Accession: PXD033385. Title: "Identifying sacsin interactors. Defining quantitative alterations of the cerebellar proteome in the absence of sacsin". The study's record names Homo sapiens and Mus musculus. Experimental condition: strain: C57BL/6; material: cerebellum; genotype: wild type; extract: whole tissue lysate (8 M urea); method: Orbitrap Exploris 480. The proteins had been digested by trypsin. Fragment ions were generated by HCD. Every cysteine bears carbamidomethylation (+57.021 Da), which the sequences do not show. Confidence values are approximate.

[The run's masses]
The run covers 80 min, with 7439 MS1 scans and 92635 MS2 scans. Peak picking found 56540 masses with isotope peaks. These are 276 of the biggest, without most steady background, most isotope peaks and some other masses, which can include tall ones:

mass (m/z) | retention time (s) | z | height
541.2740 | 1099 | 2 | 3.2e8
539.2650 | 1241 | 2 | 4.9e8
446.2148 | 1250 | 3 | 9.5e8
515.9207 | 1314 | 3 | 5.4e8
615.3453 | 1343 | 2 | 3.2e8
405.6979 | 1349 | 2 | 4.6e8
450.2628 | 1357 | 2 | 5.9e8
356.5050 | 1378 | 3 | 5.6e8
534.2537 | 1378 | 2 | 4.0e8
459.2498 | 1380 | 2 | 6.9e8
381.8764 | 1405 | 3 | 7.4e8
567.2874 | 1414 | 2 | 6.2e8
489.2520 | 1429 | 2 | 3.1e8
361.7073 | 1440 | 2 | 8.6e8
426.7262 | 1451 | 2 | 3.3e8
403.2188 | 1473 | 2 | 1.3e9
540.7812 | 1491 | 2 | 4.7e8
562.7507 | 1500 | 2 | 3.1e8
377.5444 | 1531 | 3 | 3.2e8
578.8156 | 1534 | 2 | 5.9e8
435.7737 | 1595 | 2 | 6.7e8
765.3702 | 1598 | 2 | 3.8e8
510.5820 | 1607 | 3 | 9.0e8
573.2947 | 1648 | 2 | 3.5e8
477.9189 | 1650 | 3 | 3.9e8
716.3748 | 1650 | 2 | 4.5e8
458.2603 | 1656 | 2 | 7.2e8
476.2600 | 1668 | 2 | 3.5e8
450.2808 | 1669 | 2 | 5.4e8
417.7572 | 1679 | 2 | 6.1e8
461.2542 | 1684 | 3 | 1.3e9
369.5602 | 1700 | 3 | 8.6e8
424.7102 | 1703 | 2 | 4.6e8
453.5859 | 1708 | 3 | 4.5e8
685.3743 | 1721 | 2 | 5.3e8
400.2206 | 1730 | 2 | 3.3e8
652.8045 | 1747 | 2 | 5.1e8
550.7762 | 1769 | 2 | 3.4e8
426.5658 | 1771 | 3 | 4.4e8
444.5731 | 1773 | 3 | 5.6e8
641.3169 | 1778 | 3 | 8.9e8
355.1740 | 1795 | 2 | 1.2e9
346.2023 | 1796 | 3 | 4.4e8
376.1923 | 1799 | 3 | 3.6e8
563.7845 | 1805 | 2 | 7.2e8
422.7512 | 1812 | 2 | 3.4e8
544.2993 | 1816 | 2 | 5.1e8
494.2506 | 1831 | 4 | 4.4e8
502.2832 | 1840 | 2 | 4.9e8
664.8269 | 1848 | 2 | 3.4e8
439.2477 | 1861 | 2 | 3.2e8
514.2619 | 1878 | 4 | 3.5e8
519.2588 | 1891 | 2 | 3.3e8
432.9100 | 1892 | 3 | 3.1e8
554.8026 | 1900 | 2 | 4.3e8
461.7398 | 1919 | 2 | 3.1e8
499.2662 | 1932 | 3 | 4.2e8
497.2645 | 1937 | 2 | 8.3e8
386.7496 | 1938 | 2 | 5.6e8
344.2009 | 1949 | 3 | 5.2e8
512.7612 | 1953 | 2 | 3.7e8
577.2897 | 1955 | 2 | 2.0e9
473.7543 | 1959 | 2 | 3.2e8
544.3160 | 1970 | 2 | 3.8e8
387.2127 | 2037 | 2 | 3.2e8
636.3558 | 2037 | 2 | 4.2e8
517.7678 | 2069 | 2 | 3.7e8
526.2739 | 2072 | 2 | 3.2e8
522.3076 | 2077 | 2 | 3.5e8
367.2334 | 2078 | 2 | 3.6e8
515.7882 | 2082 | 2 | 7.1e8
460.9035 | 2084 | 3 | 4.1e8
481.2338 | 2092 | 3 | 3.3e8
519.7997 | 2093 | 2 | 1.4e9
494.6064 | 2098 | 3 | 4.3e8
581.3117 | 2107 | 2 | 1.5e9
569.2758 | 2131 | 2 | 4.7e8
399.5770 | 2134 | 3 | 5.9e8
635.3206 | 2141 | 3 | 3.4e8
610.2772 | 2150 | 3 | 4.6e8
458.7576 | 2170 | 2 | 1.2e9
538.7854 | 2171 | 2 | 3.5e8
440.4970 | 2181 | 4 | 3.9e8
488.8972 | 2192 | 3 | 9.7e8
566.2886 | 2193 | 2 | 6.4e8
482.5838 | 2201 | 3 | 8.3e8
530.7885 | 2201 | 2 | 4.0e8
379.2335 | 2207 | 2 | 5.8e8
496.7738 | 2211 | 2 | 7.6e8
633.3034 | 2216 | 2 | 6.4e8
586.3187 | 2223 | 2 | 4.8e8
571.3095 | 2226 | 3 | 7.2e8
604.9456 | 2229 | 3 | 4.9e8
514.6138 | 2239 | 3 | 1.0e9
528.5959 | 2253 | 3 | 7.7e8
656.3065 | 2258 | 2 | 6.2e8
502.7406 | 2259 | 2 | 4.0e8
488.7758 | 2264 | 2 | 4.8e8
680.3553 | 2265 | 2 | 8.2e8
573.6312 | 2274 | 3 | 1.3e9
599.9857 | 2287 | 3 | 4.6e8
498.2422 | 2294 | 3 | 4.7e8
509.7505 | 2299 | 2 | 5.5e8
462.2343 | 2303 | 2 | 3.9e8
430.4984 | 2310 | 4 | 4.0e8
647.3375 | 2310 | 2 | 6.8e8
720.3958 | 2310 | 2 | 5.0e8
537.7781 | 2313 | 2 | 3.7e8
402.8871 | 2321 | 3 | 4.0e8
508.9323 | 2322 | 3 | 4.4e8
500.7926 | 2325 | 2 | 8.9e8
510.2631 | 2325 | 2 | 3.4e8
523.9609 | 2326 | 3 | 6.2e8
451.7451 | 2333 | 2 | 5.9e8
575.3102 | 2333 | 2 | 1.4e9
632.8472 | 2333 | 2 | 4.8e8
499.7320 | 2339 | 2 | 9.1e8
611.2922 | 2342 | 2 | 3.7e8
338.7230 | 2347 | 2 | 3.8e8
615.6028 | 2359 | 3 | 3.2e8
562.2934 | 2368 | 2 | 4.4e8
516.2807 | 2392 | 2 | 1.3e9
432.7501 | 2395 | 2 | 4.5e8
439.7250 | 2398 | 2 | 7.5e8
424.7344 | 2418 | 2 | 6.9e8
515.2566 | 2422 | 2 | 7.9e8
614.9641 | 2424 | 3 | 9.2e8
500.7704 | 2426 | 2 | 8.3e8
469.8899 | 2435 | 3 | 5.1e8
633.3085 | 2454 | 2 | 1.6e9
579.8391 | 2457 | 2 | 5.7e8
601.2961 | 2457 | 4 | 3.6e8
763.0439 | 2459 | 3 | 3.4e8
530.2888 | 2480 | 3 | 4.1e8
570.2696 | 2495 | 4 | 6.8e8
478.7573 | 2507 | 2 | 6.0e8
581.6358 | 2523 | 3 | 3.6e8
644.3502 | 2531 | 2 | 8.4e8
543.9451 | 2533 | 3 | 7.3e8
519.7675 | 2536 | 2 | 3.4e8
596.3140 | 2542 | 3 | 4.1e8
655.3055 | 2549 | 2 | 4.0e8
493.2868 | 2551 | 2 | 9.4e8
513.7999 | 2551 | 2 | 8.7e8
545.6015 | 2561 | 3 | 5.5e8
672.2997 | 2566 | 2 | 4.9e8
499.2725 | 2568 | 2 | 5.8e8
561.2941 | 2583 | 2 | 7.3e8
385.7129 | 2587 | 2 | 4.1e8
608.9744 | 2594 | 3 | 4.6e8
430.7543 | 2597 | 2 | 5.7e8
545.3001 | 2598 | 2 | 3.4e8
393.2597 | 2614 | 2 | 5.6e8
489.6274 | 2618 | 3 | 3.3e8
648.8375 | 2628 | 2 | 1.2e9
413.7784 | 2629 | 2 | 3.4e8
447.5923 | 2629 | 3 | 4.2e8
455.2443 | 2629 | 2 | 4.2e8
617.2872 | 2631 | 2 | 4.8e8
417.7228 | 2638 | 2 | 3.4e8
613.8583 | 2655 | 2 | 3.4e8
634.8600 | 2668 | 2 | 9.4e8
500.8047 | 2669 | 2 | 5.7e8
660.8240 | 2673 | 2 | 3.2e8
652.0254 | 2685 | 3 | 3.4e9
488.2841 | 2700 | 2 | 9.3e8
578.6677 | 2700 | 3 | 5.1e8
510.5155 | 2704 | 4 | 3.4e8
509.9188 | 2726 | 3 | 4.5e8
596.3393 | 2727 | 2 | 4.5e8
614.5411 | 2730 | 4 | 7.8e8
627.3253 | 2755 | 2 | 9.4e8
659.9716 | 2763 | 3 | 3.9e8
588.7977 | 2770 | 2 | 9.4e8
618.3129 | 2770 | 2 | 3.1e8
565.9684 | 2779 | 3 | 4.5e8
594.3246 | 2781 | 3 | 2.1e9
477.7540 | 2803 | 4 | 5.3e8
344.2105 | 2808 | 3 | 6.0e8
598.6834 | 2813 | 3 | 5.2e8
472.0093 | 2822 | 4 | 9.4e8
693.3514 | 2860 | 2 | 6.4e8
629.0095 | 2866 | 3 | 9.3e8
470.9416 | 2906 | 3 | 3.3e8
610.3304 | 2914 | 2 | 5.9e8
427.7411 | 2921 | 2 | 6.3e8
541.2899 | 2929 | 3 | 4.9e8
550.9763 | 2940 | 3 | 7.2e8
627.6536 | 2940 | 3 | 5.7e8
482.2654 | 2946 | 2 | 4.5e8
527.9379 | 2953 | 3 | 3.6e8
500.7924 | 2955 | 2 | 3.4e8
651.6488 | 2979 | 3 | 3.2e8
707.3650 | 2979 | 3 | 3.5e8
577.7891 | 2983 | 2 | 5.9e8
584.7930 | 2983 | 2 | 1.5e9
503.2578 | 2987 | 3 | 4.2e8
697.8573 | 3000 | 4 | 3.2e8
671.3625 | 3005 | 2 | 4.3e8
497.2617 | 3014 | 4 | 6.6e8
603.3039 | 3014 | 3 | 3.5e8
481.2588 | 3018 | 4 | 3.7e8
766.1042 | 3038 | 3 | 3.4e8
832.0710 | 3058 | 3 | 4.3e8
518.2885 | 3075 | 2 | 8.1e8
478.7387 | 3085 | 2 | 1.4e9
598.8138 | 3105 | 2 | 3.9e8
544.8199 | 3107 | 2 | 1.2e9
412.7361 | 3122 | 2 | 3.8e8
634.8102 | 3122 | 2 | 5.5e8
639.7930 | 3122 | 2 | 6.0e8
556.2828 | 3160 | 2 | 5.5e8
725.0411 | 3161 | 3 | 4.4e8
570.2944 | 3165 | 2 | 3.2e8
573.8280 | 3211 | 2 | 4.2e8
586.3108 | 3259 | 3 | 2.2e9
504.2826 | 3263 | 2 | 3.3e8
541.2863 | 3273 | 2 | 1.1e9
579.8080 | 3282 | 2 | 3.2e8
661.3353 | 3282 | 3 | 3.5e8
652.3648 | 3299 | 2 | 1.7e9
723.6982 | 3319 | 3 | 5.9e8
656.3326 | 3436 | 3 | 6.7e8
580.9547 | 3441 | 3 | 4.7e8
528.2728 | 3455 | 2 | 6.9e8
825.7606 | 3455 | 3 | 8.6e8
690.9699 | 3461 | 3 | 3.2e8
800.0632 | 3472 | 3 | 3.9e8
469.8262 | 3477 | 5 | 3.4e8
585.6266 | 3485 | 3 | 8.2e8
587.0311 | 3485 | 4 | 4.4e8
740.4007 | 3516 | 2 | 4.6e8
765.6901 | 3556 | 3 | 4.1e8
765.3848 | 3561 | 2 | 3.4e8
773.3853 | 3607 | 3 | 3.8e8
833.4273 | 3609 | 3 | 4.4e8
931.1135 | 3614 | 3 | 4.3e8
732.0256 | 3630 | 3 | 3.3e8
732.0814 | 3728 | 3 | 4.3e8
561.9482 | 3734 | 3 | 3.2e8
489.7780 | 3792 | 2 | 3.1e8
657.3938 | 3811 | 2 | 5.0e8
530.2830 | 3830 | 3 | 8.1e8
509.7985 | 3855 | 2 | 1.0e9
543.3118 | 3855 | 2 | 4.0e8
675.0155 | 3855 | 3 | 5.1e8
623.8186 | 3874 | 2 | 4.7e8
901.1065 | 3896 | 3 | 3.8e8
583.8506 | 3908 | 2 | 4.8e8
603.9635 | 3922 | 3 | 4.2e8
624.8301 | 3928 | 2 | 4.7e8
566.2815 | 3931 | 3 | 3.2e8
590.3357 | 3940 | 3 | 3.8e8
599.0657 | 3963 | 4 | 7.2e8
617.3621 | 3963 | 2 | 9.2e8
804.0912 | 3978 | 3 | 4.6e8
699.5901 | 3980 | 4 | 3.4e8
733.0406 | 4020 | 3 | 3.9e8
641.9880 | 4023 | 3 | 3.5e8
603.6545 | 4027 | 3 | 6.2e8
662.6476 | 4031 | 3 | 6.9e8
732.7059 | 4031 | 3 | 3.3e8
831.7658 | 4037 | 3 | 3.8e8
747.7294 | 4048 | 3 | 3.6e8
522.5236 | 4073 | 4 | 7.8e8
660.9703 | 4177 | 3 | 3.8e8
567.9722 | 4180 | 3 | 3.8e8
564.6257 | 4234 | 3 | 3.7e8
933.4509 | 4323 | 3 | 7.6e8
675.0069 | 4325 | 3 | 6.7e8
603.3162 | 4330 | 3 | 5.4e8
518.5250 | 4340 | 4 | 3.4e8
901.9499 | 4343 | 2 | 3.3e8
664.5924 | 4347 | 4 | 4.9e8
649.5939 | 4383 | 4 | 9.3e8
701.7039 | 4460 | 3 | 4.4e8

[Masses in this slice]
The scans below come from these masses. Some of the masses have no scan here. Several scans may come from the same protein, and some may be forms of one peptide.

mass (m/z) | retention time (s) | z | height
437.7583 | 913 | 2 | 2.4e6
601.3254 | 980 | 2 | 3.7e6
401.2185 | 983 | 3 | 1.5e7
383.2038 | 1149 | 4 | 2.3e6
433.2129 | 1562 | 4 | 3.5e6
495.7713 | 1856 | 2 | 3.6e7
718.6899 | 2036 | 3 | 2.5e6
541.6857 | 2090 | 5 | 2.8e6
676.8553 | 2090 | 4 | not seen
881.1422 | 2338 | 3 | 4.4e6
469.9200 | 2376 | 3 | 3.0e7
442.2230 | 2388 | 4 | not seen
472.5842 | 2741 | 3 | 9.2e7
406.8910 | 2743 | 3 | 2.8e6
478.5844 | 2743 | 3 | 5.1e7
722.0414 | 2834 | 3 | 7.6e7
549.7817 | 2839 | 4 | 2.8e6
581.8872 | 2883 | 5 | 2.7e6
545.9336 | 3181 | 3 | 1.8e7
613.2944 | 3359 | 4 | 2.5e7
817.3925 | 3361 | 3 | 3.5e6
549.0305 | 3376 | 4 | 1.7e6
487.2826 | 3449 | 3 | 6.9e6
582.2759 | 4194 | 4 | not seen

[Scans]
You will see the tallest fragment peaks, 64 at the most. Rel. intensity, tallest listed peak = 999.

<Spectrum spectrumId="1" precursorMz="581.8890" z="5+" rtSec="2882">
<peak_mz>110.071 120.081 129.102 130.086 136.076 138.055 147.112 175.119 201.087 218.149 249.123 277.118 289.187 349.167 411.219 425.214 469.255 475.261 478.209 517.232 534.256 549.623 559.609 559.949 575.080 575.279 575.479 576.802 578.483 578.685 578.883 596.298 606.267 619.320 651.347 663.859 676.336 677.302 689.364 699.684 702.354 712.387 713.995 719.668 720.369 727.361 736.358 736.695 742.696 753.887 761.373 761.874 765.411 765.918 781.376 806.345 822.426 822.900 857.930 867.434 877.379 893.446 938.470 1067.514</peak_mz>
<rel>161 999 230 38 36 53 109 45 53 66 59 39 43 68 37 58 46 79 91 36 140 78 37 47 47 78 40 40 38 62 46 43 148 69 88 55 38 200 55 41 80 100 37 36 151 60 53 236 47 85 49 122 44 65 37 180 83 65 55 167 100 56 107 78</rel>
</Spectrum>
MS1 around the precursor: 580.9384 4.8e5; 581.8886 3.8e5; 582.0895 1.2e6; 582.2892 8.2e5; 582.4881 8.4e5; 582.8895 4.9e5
Interpreted peaks:
H immonium: 110.071
F immonium: 120.081
y1-H2O: 129.102
y1-NH3: 130.086
y1: 147.112
y2: 218.149
y3: 289.187
b4-NH3: 517.232
b4: 534.256
parent-NH3^5: 578.483
parent-NH3^5 13C: 578.685
parent-NH3^5 13C2: 578.883
b10^2: 596.298
y6: 651.347
b17^3: 676.336
y12^2: 689.364
y19^3: 699.684
y13^2: 753.887
b20^3: 781.376
y14^2: 822.426
y15^2: 857.930
y16^2: 893.446
Candidates:
1) KFEEFQT[-18.0106]DLAAHEERVNEVSQFAAK [60%]
2) KFEEFQTD[-18.0106]LAAHEERVNEVSQFAAK [25%]
Source protein: Spectrin alpha chain, non-erythrocytic 1 (Sptan1, P16546)

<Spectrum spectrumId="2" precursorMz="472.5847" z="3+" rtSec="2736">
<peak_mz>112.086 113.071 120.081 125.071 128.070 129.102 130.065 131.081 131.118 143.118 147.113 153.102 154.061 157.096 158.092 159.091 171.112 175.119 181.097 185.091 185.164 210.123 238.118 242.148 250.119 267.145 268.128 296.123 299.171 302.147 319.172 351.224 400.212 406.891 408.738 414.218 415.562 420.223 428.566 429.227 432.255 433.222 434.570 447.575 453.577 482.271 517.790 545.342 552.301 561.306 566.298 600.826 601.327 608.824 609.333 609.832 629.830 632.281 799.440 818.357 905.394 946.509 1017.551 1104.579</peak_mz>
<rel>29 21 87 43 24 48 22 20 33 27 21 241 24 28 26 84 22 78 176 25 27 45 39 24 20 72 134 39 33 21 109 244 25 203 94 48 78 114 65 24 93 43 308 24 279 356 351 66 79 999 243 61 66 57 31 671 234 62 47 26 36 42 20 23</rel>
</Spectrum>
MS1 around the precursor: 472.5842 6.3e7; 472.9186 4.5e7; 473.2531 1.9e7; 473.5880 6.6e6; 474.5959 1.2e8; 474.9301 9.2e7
Interpreted peaks:
R-NH3 immonium: 112.086
F immonium: 120.081
internal-LG-CO: 143.118
internal-T[-18.0106]P-CO: 153.102
internal-PS-CO: 157.096
y1-NH3: 158.092
internal-LG: 171.112
y1: 175.119
internal-T[-18.0106]P: 181.097
internal-PS: 185.091
internal-GT[-18.0106]P: 238.118
internal-T[-18.0106]PS-H2O: 250.119
internal-T[-18.0106]PS: 268.128
y3-NH3: 302.147
y3: 319.172
y6^2: 351.224
y11^3: 406.891
y7^2: 408.738
y4: 432.255
y12^3: 434.570
y13^3: 453.577
y8^2: 482.271
y9^2: 517.790
y5: 545.342
y10-H2O^2: 552.301
y10^2: 561.306
y11-H2O^2: 600.826
y11-H2O^2 13C: 601.327
y11^2: 609.832
y7-NH3: 799.440
y8-NH3: 946.509
y9-NH3: 1017.551
y10-NH3: 1104.579
Candidates:
1) GGT[-18.0106]PSAFDRILGSR [85%]
Source protein: ATP-dependent 6-phosphofructokinase, muscle type (Pfkm, P47857)

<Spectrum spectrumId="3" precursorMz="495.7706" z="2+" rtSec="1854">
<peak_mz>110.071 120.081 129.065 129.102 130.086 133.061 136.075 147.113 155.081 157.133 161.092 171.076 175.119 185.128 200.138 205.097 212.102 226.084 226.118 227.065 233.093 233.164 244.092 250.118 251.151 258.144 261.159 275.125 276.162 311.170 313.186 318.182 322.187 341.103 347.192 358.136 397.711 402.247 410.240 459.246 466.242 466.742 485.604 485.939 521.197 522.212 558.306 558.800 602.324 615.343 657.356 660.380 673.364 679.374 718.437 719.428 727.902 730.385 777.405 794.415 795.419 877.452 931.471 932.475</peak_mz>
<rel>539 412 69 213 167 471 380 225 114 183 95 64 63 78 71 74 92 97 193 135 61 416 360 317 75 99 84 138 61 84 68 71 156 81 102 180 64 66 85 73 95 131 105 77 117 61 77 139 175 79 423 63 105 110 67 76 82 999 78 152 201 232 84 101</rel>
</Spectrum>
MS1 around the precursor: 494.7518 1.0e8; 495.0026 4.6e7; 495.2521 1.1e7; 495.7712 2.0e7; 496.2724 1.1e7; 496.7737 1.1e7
Interpreted peaks:
F immonium: 120.081
y1: 175.119
a2: 233.164
b2: 261.159
b3: 318.182
y3: 402.247
y5: 602.324
y6: 673.364
y7: 730.385
y8: 877.452
Candidates:
1) LFGAAEVQR [99%]
Source protein: Spectrin alpha chain, non-erythrocytic 1 (Sptan1, P16546)
Likely co-fragmented peptide: DQNYPGAIAIHHPNVAEK (4+), giving y1 147.113, b2 244.092, y3 347.192, b3 358.136, b4 521.197, y6 657.356, y7 794.415, y8 931.471

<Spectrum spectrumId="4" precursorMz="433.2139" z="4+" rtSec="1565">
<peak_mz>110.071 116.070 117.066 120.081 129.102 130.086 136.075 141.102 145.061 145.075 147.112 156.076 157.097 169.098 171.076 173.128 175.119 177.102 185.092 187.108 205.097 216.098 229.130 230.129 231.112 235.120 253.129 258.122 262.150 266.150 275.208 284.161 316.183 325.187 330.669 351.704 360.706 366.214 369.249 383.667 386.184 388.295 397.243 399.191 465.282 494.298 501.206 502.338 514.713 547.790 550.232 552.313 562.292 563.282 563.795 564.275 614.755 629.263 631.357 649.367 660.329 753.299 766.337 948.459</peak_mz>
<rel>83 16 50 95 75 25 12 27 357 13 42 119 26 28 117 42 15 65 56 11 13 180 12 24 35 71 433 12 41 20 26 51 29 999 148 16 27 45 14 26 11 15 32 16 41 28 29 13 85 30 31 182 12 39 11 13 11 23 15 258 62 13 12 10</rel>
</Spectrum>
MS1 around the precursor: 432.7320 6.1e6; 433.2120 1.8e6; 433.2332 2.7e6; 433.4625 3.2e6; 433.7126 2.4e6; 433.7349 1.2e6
Interpreted peaks:
H immonium: 110.071
F immonium: 120.081
y1-H2O: 129.102
y1-NH3: 130.086
y1: 147.112
b2-H2O: 258.122
y2: 275.208
y6^2: 351.704
b7^2: 383.667
b3-H2O: 386.184
y3: 388.295
b4: 501.206
y4: 502.338
b9^2: 514.713
b10^2: 550.232
b11^2: 614.755
b6: 629.263
b7: 766.337
Candidates:
1) QFQD[-18.0106]AGHFDAENIKK [25%]
2) QFQDAGHFD[-18.0106]AENIKK [10%]
Source protein: Spectrin alpha chain, non-erythrocytic 1 (Sptan1, P16546), if the peptide is right

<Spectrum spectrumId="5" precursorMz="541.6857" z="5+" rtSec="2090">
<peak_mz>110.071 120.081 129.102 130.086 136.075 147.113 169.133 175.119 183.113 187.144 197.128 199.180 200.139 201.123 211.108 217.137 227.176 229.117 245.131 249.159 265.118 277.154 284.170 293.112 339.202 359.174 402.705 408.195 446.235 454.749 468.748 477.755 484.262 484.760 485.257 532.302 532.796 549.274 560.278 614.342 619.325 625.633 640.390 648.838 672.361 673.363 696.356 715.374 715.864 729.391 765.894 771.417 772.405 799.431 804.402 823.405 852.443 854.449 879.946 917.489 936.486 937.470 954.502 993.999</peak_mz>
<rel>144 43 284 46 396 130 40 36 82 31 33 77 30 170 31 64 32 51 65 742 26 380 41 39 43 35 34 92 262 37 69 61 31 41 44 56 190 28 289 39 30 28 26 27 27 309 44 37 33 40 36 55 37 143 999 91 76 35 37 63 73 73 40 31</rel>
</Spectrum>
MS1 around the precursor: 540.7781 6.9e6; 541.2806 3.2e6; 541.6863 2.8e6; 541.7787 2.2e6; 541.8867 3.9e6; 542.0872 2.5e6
Interpreted peaks:
H immonium: 110.071
y1-H2O: 129.102
y1-NH3: 130.086
Y immonium: 136.075
y1: 147.113
a2: 199.180
b2: 227.176
y14^3: 549.274
y10^2: 614.342
y5: 640.390
y12^2: 715.374
y13^2: 765.894
b20^3: 772.405
y14^2: 823.405
y15^2: 879.946
y16^2: 937.470
y17^2: 993.999
Candidates:
1) ILAKYEIDLDTSDHAHLEHISRK [99%]
Source protein: ATP-dependent 6-phosphofructokinase, muscle type (Pfkm, P47857)
Likely co-fragmented peptide: YIMLNPSSR (2+), giving y1 175.119, b2 277.154, b3 408.195, y4 446.235, y5 560.278, y6 673.363, y7 804.402, y8 917.489

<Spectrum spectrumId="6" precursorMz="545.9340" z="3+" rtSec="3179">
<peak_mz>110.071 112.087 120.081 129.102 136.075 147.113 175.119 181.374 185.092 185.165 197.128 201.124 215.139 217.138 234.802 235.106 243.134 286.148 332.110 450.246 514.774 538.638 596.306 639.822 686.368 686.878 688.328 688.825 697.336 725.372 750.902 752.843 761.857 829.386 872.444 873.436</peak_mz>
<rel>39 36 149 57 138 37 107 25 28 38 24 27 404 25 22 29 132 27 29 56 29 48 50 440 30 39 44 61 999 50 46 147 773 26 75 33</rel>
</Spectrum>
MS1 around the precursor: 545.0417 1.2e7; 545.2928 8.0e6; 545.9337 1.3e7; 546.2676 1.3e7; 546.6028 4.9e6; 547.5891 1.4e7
Interpreted peaks:
R-NH3 immonium: 112.087
F immonium: 120.081
Y immonium: 136.075
y1: 175.119
a2: 215.139
b2: 243.134
y2-NH3: 286.148
internal-EDS: 332.110
y3: 450.246
y7^2: 514.774
y8^2: 596.306
y9^2: 639.822
y10-H2O^2: 688.328
y10-NH3^2: 688.825
y10^2: 697.336
y5: 725.372
y11^2: 761.857
y6: 872.444
Candidates:
1) LEDSYRFQFFQR [99%]
Source protein: Spectrin alpha chain, non-erythrocytic 1 (Sptan1, P16546)

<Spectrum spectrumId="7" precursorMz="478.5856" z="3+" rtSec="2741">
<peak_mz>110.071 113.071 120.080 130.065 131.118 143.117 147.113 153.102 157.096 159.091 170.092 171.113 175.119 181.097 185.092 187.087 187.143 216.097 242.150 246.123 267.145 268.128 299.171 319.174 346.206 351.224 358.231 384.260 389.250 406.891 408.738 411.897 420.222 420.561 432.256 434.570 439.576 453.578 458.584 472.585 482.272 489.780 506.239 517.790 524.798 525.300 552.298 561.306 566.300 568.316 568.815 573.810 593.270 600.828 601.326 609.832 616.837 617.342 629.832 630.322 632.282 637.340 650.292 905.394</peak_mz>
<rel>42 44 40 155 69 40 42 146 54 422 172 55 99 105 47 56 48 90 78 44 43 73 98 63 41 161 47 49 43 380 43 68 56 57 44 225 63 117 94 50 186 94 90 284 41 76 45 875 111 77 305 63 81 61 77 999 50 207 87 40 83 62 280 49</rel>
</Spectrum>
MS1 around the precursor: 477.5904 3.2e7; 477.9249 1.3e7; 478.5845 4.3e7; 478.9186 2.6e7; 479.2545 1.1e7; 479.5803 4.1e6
Relative to scan 2, the neutral mass is about 18.00 Da heavier. The peaks in common include that scan's y4, y6^2, y7^2, y8^2, y9^2, y10^2, y11^2 and y11^3.
Interpreted peaks:
F immonium: 120.080
y1: 175.119
b3: 216.097
y3: 319.174
y6^2: 351.224
y11^3: 406.891
y7^2: 408.738
y4: 432.256
parent-H2O^3: 472.585
y8^2: 482.272
y9^2: 517.790
y10-H2O^2: 552.298
y10^2: 561.306
y11-H2O^2: 600.828
y11-H2O^2 13C: 601.326
y11^2: 609.832
b13^2: 630.322
Candidates:
1) GGTPSAFDRILGSR [99%]
Source protein: ATP-dependent 6-phosphofructokinase, muscle type (Pfkm, P47857)

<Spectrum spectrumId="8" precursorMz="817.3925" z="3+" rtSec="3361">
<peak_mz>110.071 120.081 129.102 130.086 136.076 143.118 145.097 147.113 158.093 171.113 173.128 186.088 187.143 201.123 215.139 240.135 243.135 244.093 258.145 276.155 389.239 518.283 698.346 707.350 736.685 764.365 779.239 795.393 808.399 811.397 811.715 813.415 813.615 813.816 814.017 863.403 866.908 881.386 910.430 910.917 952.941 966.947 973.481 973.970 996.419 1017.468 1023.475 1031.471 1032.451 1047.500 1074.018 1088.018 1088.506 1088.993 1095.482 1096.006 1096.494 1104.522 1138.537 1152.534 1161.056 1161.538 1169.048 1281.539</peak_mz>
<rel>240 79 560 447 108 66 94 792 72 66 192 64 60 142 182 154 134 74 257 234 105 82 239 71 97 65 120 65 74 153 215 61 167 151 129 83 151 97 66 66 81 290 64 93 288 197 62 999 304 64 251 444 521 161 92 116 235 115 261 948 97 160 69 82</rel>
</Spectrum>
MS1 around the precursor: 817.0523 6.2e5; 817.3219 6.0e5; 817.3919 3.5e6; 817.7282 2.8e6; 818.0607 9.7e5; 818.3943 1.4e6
Compared with scan 6, this peptide measures about 814.38 Da heavier. Shared peaks include scan 6's b2. Moved by the same mass, divided by the ion's charge: scan 6's y10^2 to 1104.522 (y17^2 here), y11^2 to 1169.048 (y18^2 here).
Interpreted peaks:
F immonium: 120.081
y1-H2O: 129.102
y1-NH3: 130.086
Y immonium: 136.076
y1: 147.113
a2: 215.139
b2: 243.135
y2-H2O: 258.145
y2: 276.155
y3: 389.239
y4: 518.283
y16^3: 698.346
y17^3: 736.685
b6: 764.365
parent-H2O^3: 811.397
parent-NH3^3: 811.715
b13^2: 866.908
b15^2: 966.947
b16^2: 1031.471
b17^2: 1088.018
y17-NH3^2: 1096.006
y17^2: 1104.522
b18^2: 1152.534
y18^2: 1169.048
Candidates:
1) LEDSYRFQFFQRDAEELEK [90%]
Source protein: Spectrin alpha chain, non-erythrocytic 1 (Sptan1, P16546)

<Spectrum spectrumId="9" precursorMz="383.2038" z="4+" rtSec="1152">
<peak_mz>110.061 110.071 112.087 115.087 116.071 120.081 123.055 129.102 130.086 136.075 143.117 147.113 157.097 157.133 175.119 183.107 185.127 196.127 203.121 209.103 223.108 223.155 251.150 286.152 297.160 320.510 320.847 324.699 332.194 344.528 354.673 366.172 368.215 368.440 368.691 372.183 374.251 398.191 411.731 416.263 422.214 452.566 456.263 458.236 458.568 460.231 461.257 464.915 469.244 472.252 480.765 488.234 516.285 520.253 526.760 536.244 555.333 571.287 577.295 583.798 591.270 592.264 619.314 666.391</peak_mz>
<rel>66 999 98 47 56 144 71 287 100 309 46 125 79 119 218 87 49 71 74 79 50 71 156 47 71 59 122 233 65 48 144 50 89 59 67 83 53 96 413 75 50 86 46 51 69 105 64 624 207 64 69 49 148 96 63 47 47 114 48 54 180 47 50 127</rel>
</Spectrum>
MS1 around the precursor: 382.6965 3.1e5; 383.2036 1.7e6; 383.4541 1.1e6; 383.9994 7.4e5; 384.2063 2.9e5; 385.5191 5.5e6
Interpreted peaks:
H immonium: 110.071
R-NH3 immonium: 112.087
Y immonium: 136.075
y1: 175.119
b3^2: 183.107
b2: 209.103
y2-NH3: 286.152
b5^2: 297.160
b6^2: 354.673
y5^2: 368.215
b9^3: 372.183
b7^2: 398.191
y6^2: 411.731
y3: 416.263
b11^3: 452.566
b4-NH3: 461.257
y11^3: 464.915
y7^2: 469.244
y8^2: 526.760
y4-NH3: 555.333
Candidates:
1) HARLDDSYRLQR [99%]
Source protein: Spectrin alpha chain, non-erythrocytic 1 (Sptan1, P16546)

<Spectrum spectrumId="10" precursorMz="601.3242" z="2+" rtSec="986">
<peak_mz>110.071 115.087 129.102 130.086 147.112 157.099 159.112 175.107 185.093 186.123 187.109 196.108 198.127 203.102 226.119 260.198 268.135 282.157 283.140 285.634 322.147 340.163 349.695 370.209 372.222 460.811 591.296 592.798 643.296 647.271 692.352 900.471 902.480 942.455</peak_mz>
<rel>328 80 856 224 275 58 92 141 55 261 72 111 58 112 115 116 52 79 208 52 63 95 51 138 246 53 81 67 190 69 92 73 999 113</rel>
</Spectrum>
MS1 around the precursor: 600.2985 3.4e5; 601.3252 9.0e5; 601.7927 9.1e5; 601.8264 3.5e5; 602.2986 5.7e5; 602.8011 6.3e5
Interpreted peaks:
y1-H2O: 129.102
y1-NH3: 130.086
y1: 147.112
y2: 260.198
b3-H2O: 282.157
b3-NH3: 283.140
b7^2: 349.695
y5: 591.296
internal-PITSED: 643.296
y6: 692.352
y8: 902.480
b9: 942.455
Candidates:
1) NGKPITSEDIK [99%]
Source protein: ATP-dependent 6-phosphofructokinase, muscle type (Pfkm, P47857)

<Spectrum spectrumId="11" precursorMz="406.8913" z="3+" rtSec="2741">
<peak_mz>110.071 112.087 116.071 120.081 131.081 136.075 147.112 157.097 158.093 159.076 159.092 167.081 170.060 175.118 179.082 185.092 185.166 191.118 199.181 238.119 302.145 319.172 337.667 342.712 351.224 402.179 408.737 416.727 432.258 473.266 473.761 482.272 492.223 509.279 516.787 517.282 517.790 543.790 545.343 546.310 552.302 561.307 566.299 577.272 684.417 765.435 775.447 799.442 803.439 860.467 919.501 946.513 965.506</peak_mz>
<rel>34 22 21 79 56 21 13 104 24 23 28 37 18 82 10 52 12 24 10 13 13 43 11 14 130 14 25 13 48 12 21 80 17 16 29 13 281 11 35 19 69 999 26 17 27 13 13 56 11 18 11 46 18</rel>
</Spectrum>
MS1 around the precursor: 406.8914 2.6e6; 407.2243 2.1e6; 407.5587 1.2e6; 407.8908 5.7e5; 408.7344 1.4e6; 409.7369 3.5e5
Compared with scan 7, the neutral mass is about 215.08 Da lighter. The two peak together, so the shorter may have broken off the longer in the ion source. Recurring here: that scan's y1, y3, y4, y6^2, y7^2, y8^2, y9^2 and y10^2.
Interpreted peaks:
R-NH3 immonium: 112.087
F immonium: 120.081
internal-SA-CO: 131.081
a2: 157.097
y1-NH3: 158.093
internal-SA: 159.076
b2-H2O: 167.081
y1: 175.118
b2: 185.092
b3-H2O: 238.119
y3-NH3: 302.145
y3: 319.172
b6^2: 337.667
y6-NH3^2: 342.712
y6^2: 351.224
y7^2: 408.737
y4: 432.258
y8-H2O^2: 473.266
y8-NH3^2: 473.761
y8^2: 482.272
y9-NH3^2: 509.279
y9^2: 517.790
y5: 545.343
y10-H2O^2: 552.302
y10^2: 561.307
y6-NH3: 684.417
y7-NH3: 799.442
y8-NH3: 946.513
Candidates:
1) PSAFDRILGSR [99%]
Source protein: ATP-dependent 6-phosphofructokinase, muscle type (Pfkm, P47857)

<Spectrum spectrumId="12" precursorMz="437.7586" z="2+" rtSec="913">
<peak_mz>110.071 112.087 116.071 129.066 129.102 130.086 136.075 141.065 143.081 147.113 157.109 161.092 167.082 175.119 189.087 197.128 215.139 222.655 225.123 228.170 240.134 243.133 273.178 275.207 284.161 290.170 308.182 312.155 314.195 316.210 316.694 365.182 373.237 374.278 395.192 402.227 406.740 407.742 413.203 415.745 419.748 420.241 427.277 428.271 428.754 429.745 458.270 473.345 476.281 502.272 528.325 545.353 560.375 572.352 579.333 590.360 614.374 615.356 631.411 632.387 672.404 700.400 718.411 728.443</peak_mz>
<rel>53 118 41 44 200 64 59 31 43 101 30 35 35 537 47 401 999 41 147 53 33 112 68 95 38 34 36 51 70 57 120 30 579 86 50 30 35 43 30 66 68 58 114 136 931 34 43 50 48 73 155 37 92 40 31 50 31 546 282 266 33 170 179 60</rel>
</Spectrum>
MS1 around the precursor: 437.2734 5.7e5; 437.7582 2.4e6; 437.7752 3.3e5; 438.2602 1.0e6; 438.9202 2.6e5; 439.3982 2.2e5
Interpreted peaks:
R-NH3 immonium: 112.087
y1-H2O: 157.109
internal-ST-CO: 161.092
y1: 175.119
internal-ST: 189.087
a2: 215.139
b2-H2O: 225.123
b2: 243.133
y4^2: 273.178
y5-NH3^2: 308.182
b3-H2O: 312.155
y2-NH3: 314.195
y5^2: 316.694
y6^2: 373.237
b4-H2O: 413.203
y3-NH3: 427.277
parent-H2O^2: 428.754
internal-STLR: 458.270
y4-NH3: 528.325
y4: 545.353
y5-H2O: 614.374
y5-NH3: 615.356
y5: 632.387
a6: 672.404
b6: 700.400
y6-NH3: 728.443
Candidates:
1) ELSTLRR [65%]
2) EISTIRR [25%]
Source protein: Spectrin alpha chain, non-erythrocytic 1 (Sptan1, P16546) (or a close relative)

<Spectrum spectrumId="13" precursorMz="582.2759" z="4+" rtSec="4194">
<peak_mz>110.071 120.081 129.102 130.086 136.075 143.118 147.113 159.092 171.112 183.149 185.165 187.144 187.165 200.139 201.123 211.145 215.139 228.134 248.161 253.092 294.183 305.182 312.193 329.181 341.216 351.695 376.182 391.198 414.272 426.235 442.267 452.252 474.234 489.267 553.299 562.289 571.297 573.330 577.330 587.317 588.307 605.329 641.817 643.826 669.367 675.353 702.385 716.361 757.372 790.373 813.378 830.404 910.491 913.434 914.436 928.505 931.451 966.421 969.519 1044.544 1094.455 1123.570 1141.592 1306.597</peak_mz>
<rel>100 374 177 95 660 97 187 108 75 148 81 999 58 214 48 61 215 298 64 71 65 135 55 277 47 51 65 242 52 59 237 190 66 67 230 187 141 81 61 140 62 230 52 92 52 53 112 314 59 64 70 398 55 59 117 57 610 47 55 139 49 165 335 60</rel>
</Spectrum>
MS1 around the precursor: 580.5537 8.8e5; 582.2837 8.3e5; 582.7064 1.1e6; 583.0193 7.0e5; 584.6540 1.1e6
Interpreted peaks:
y1-H2O: 129.102
y1-NH3: 130.086
Y immonium: 136.075
y1: 147.113
W immonium: 159.092
a2: 185.165
b3: 341.216
y3: 376.182
y4: 489.267
y6: 790.373
Candidates:
1) LVQYLRECEDVMDWINDK [90%]
Source protein: Spectrin alpha chain, non-erythrocytic 1 (Sptan1, P16546)
Likely co-fragmented peptide: TINLYPLTNYTFGTK (3+), giving b2 215.139, y2 248.161, y3 305.182, b3 329.181, b4 442.267, y4 452.252, y5 553.299, b5 605.329, b6 702.385, y6 716.361, y7 830.404, y8 931.451, y10 1141.592

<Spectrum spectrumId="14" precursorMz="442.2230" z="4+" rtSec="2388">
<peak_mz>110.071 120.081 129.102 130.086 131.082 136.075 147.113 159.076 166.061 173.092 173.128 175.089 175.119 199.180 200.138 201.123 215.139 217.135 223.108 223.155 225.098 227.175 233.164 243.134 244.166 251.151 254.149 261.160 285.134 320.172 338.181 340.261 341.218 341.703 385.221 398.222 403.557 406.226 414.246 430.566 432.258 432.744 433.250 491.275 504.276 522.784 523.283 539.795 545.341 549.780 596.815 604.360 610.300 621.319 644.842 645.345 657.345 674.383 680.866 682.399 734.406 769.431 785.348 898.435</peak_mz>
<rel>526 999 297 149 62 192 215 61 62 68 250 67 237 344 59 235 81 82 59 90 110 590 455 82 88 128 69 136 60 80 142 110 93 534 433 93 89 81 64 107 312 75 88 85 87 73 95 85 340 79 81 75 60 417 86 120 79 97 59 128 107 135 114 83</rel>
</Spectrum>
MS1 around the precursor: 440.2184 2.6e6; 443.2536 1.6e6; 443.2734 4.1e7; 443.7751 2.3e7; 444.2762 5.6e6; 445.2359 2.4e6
Interpreted peaks:
F immonium: 120.081
y1-H2O: 129.102
y1-NH3: 130.086
y1: 147.113
a2: 233.164
b2: 261.160
y4: 491.275
y5: 604.360
y11^2: 610.300
Candidates:
1) IFANTPDSGCVLGMRK [90%]
Source protein: ATP-dependent 6-phosphofructokinase, muscle type (Pfkm, P47857)

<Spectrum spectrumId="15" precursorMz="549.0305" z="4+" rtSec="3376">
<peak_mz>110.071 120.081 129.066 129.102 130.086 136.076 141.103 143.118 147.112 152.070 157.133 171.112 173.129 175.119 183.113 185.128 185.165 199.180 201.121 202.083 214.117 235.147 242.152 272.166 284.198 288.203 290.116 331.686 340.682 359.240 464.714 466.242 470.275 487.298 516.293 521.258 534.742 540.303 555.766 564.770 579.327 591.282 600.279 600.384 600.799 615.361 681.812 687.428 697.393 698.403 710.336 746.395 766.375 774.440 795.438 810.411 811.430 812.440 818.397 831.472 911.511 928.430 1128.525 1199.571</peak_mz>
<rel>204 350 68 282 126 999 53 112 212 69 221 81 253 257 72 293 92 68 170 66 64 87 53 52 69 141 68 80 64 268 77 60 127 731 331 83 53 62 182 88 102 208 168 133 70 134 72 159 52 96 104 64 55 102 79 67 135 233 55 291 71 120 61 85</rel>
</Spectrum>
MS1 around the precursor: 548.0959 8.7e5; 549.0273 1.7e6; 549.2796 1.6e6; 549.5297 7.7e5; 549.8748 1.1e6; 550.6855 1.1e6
Interpreted peaks:
H immonium: 110.071
Y immonium: 136.076
internal-AL-CO: 157.133
y1: 175.119
internal-AL: 185.128
internal-IQ: 242.152
y2: 288.203
y3: 359.240
b8^2: 464.714
b4: 466.242
y4-NH3: 470.275
y4: 487.298
b9^2: 521.258
b10-H2O^2: 555.766
b10^2: 564.770
b5: 579.327
b11-H2O^2: 591.282
b11^2: 600.279
y5: 600.384
b12^2: 681.812
y6: 687.428
b13^2: 710.336
y7: 774.440
y8: 831.472
b8: 928.430
b10: 1128.525
b11: 1199.571
Candidates:
1) KHEALM[+15.9949]SDLSAYGSSIQALR [99%]
Source protein: Spectrin alpha chain, non-erythrocytic 1 (Sptan1, P16546)

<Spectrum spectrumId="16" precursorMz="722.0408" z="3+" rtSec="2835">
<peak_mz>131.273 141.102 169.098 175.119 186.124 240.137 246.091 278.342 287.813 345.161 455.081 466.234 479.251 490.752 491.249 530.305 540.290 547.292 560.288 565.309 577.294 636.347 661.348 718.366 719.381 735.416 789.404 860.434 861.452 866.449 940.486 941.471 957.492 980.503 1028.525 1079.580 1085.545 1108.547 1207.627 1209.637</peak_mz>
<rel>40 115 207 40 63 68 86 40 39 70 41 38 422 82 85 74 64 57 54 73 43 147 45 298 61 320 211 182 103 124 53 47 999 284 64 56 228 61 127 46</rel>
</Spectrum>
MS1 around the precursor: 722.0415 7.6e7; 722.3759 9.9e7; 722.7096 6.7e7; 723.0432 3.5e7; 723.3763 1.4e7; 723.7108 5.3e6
Interpreted peaks:
internal-AP-CO: 141.102
internal-AP: 169.098
y1: 175.119
internal-APA: 240.137
internal-MN: 246.091
internal-VMN: 345.161
b5: 466.234
y10^2: 479.251
b10^2: 490.752
b10^2 13C: 491.249
y5: 530.305
b11^2: 540.290
b6-H2O: 547.292
b12-NH3^2: 560.288
b6: 565.309
b7: 636.347
y6: 661.348
y7: 718.366
b8: 735.416
y8: 789.404
y9: 860.434
b9: 866.449
y10: 957.492
b10: 980.503
y11: 1028.525
b11: 1079.580
y12: 1085.545
b13: 1207.627
Candidates:
1) GGLHTVAVMNVGAPAAGMNAAVR [99%]
Source protein: ATP-dependent 6-phosphofructokinase, muscle type (Pfkm, P47857)

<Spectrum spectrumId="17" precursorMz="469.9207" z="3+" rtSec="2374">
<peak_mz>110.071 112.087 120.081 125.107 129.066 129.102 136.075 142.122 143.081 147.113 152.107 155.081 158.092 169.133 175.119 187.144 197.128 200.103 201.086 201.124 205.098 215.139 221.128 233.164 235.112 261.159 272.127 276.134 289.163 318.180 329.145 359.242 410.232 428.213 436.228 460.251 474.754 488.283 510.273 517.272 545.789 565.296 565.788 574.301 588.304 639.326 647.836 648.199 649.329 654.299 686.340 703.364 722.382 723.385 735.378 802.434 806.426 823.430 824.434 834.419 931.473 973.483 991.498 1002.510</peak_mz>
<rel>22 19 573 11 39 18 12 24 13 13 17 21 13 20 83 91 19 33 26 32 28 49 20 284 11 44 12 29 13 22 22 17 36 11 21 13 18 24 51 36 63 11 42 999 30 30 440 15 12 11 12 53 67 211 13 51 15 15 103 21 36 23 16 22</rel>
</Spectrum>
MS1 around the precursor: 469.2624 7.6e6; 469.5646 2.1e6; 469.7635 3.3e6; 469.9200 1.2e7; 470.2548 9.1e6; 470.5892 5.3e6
Relative to scan 3, this peptide measures about 417.21 Da heavier. The peaks in common include that scan's b2, b3 and y1.
Interpreted peaks:
R-NH3 immonium: 112.087
F immonium: 120.081
internal-GA: 129.066
internal-AA: 143.081
y1-NH3: 158.092
y1: 175.119
internal-GAA: 200.103
internal-AE: 201.086
internal-FG: 205.098
a2: 233.164
b2: 261.159
internal-FGA: 276.134
y2: 289.163
b3: 318.180
internal-GAAE: 329.145
y6^2: 410.232
internal-AEVQ: 428.213
y3: 436.228
b5: 460.251
y7^2: 474.754
y8^2: 510.273
y9^2: 545.789
y10-H2O^2: 565.296
y10-NH3^2: 565.788
y10^2: 574.301
y11-NH3^2: 639.326
y11^2: 647.836
y5-NH3: 703.364
y6-NH3: 802.434
y7-NH3: 931.473
y8-NH3: 1002.510
Candidates:
1) LFGAAEVQRFNR [99%]
Source protein: Spectrin alpha chain, non-erythrocytic 1 (Sptan1, P16546)
Likely co-fragmented peptide: LTFSEAIR (2+), giving b2 215.139, y3 359.242, y4 488.283, y6 722.382, y7 823.430

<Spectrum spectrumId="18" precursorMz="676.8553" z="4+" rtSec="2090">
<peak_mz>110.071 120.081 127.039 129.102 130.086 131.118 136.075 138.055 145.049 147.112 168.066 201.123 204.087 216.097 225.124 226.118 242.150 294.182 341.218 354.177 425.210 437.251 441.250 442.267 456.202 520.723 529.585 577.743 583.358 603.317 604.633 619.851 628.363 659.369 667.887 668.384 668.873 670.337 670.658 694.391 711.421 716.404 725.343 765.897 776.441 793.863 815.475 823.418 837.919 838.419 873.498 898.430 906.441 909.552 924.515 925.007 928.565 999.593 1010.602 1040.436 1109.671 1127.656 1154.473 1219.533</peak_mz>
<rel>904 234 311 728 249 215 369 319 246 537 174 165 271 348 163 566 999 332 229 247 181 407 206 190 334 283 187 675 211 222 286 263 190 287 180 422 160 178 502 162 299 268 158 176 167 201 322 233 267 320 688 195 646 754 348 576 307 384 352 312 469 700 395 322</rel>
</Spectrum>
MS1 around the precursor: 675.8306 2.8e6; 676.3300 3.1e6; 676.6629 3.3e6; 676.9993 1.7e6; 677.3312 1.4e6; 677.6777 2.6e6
The same neutral mass as scan 5, in a different charge state and at about the same time. Recurring here: that scan's y1, y13^2 and y14^2.
Interpreted peaks:
H immonium: 110.071
y1-H2O: 129.102
y1-NH3: 130.086
Y immonium: 136.075
y1: 147.112
y13^2: 765.897
y14^2: 823.418
Candidates:
1) ILAKYEIDLDTSDHAHLEHISRK [60%]
Source protein: ATP-dependent 6-phosphofructokinase, muscle type (Pfkm, P47857), if the peptide is right

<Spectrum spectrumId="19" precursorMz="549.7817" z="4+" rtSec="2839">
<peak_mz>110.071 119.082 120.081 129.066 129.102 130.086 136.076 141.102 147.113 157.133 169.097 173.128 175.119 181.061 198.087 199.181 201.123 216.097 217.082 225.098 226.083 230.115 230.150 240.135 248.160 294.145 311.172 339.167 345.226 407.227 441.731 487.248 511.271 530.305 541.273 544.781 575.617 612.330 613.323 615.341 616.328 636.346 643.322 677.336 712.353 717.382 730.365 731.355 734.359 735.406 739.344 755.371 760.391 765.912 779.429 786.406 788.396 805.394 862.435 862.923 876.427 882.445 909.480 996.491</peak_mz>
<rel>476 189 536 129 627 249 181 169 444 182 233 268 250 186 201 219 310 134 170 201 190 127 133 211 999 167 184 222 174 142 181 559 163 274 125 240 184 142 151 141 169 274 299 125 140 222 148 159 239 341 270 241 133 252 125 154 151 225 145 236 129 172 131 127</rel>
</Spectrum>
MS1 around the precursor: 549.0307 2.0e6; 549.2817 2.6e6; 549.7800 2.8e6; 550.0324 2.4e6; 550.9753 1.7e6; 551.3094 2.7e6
Compared with scan 16, the neutral mass is about 32.00 Da heavier. Recurring here: that scan's b7, b8, y1 and y5.
Interpreted peaks:
H immonium: 110.071
y1: 175.119
internal-APA: 240.135
internal-APAA: 311.172
y6^2: 339.167
y3: 345.226
b9^2: 441.731
y10^2: 487.248
y5: 530.305
b7: 636.346
y6: 677.336
y15^2: 731.355
y7: 734.359
b8: 735.406
b17^2: 760.391
y8: 805.394
y9: 876.427
b9: 882.445
b10: 996.491
Candidates:
1) GGLHTVAVM[+15.9949]NVGAPAAGM[+15.9949]NAAVR [99%]
Source protein: ATP-dependent 6-phosphofructokinase, muscle type (Pfkm, P47857)

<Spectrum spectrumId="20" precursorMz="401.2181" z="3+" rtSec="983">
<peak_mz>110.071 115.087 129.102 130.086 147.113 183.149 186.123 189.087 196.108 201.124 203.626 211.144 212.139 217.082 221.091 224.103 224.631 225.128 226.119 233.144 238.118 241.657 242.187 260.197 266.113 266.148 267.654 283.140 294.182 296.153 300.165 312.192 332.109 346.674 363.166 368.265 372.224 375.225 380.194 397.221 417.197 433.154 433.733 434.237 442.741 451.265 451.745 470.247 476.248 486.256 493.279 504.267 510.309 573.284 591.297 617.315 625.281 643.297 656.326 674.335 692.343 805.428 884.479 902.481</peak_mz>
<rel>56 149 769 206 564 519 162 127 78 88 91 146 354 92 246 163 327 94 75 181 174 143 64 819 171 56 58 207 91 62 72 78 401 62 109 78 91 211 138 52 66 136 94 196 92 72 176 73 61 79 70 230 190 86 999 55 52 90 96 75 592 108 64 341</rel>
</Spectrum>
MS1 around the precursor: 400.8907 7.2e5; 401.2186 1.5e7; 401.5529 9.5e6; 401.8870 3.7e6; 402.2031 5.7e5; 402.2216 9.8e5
Same neutral mass as scan 10, in a different charge state and at about the same time. The peaks in common include scan 10's y1, y2, y5, y6 and y8.
Interpreted peaks:
y1-H2O: 129.102
y1-NH3: 130.086
y1: 147.113
internal-PI-CO: 183.149
internal-GK: 186.123
internal-TS: 189.087
internal-PI: 211.144
internal-SE: 217.082
y2-H2O: 242.187
y2: 260.197
b3-NH3: 283.140
internal-PIT-H2O: 294.182
y5^2: 296.153
b3: 300.165
internal-PIT: 312.192
internal-SED: 332.109
y6^2: 346.674
y3: 375.225
b4-NH3: 380.194
b4: 397.221
internal-TSED: 433.154
y8-H2O^2: 442.741
y8^2: 451.745
y4-H2O: 486.256
b5-NH3: 493.279
y4: 504.267
y5-H2O: 573.284
y5: 591.297
internal-PITSED: 643.297
y6-H2O: 674.335
y6: 692.343
y7: 805.428
y8-H2O: 884.479
y8: 902.481
Candidates:
1) NGKPITSEDIK [99%]
Source protein: ATP-dependent 6-phosphofructokinase, muscle type (Pfkm, P47857)

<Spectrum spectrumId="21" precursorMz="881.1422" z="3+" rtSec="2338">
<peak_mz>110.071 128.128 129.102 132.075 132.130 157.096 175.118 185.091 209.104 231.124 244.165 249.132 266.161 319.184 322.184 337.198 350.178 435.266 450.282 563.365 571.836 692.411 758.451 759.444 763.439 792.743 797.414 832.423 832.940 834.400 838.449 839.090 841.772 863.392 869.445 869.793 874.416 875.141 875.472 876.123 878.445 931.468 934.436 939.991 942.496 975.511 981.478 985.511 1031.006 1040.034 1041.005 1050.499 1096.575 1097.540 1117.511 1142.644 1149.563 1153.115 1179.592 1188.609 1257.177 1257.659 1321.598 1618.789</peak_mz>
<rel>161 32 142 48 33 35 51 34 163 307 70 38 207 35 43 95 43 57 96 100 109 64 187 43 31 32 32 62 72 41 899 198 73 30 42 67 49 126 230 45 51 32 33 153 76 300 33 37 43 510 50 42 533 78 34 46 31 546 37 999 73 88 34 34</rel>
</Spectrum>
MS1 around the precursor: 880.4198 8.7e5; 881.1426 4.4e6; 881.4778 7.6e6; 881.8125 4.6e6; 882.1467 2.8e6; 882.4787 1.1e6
Interpreted peaks:
H immonium: 110.071
y1: 175.118
internal-HA: 209.104
b2-NH3: 249.132
b2: 266.161
b3-H2O: 319.184
b3: 337.198
b4: 450.282
b5: 563.365
y10^2: 571.836
b6: 692.411
y7: 758.451
b7: 763.439
y15^2: 832.940
y23^3: 838.449
parent-H2O^3: 875.141
parent-NH3^3: 875.472
y17-NH3^2: 931.468
y17^2: 939.991
b17^2: 942.496
y18^2: 975.511
y19^2: 1040.034
y20^2: 1096.575
y21^2: 1153.115
y23^2: 1257.177
Candidates:
1) KHALLEADVAAHQDRIDGITIQAR [99%]
Source protein: Spectrin alpha chain, non-erythrocytic 1 (Sptan1, P16546)

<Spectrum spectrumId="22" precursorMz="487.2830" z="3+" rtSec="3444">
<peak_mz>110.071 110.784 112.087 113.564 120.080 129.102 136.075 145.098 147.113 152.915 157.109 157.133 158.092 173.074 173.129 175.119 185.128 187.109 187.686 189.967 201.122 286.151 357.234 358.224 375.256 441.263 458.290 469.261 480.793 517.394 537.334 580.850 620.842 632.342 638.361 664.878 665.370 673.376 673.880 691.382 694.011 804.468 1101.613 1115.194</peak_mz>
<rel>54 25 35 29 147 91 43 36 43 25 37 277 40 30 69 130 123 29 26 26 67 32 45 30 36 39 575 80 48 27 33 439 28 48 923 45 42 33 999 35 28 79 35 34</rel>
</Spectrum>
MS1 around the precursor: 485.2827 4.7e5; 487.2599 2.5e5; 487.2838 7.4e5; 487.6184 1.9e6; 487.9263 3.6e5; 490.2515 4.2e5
Interpreted peaks:
R-NH3 immonium: 112.087
F immonium: 120.080
y1-H2O: 157.109
a2: 157.133
y1-NH3: 158.092
internal-SL-CO: 173.129
y1: 175.119
b2: 185.128
internal-SL: 201.122
y7^2: 480.793
y8^2: 537.334
y9^2: 580.850
y10^2: 638.361
y11-H2O^2: 664.878
y11-NH3^2: 665.370
y11^2: 673.880
y5: 691.382
y6: 804.468
Candidates:
1) LADSLRLQQLFR [99%]
Source protein: Spectrin alpha chain, non-erythrocytic 1 (Sptan1, P16546)

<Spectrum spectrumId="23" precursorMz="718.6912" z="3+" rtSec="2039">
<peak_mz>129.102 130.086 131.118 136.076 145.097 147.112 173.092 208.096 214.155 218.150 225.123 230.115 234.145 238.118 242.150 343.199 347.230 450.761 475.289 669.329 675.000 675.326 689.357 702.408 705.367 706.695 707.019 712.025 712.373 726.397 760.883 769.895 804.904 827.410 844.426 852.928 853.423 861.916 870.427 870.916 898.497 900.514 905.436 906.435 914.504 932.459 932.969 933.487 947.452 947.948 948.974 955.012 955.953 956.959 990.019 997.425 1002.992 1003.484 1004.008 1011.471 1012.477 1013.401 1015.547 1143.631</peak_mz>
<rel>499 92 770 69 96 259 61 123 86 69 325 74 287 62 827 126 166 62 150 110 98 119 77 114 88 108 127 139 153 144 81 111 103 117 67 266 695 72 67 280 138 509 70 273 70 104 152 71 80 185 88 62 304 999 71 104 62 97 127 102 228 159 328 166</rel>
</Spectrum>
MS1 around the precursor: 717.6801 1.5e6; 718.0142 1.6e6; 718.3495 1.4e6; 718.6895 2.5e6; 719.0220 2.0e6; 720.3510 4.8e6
Interpreted peaks: none made
Candidates: no confident match

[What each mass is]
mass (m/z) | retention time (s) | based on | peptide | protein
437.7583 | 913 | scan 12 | ELSTLRR (I or L uncertain) | Sptan1 (or a close relative)
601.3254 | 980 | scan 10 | NGKPITSEDIK | Pfkm
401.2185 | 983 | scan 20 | NGKPITSEDIK | Pfkm
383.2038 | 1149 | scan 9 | HARLDDSYRLQR | Sptan1
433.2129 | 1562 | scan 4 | QFQD[-18.0106]AGHFDAENIKK (only a guess) | Sptan1, if the peptide is right
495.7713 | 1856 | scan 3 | LFGAAEVQR | Sptan1
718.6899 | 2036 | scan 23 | unknown | -
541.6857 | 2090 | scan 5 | ILAKYEIDLDTSDHAHLEHISRK | Pfkm
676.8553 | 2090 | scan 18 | ILAKYEIDLDTSDHAHLEHISRK (uncertain) | Pfkm, if the peptide is right
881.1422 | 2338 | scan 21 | KHALLEADVAAHQDRIDGITIQAR | Sptan1
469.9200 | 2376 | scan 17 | LFGAAEVQRFNR | Sptan1
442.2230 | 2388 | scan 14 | IFANTPDSGCVLGMRK | Pfkm
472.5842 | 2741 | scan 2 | GGT[-18.0106]PSAFDRILGSR | Pfkm
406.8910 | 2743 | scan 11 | PSAFDRILGSR | Pfkm
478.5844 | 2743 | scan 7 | GGTPSAFDRILGSR | Pfkm
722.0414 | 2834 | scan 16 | GGLHTVAVMNVGAPAAGMNAAVR | Pfkm
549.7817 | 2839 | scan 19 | GGLHTVAVM[+15.9949]NVGAPAAGM[+15.9949]NAAVR | Pfkm
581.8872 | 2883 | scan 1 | KFEEFQT[-18.0106]DLAAHEERVNEVSQFAAK (site uncertain) | Sptan1
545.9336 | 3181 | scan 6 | LEDSYRFQFFQR | Sptan1
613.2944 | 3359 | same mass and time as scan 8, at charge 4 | LEDSYRFQFFQRDAEELEK | Sptan1
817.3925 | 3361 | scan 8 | LEDSYRFQFFQRDAEELEK | Sptan1
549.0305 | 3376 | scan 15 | KHEALM[+15.9949]SDLSAYGSSIQALR | Sptan1
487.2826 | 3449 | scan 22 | LADSLRLQQLFR | Sptan1
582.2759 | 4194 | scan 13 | LVQYLRECEDVMDWINDK | Sptan1

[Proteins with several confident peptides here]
- Scans 1, 3, 6, 8, 9, 12, 13, 15, 17, 21 and 22: 11 peptides of Spectrin alpha chain, non-erythrocytic 1 (Sptan1, P16546). These scans cover residues 31-37, 40-58, 151-168, 190-214, 251-262, 354-365, 719-742, 780-791 and 931-950 of its 2472 residues. 1 of the peptides could also come from a close relative. Scan 4 may belong here too.
- Scans 2, 5, 7, 10, 11, 14, 16, 19 and 20: 6 peptides of ATP-dependent 6-phosphofructokinase, muscle type (Pfkm, P47857). These scans cover residues 270-280, 302-315, 398-420, 700-715 and 751-773 of its 780 residues. Scan 18 may belong here too.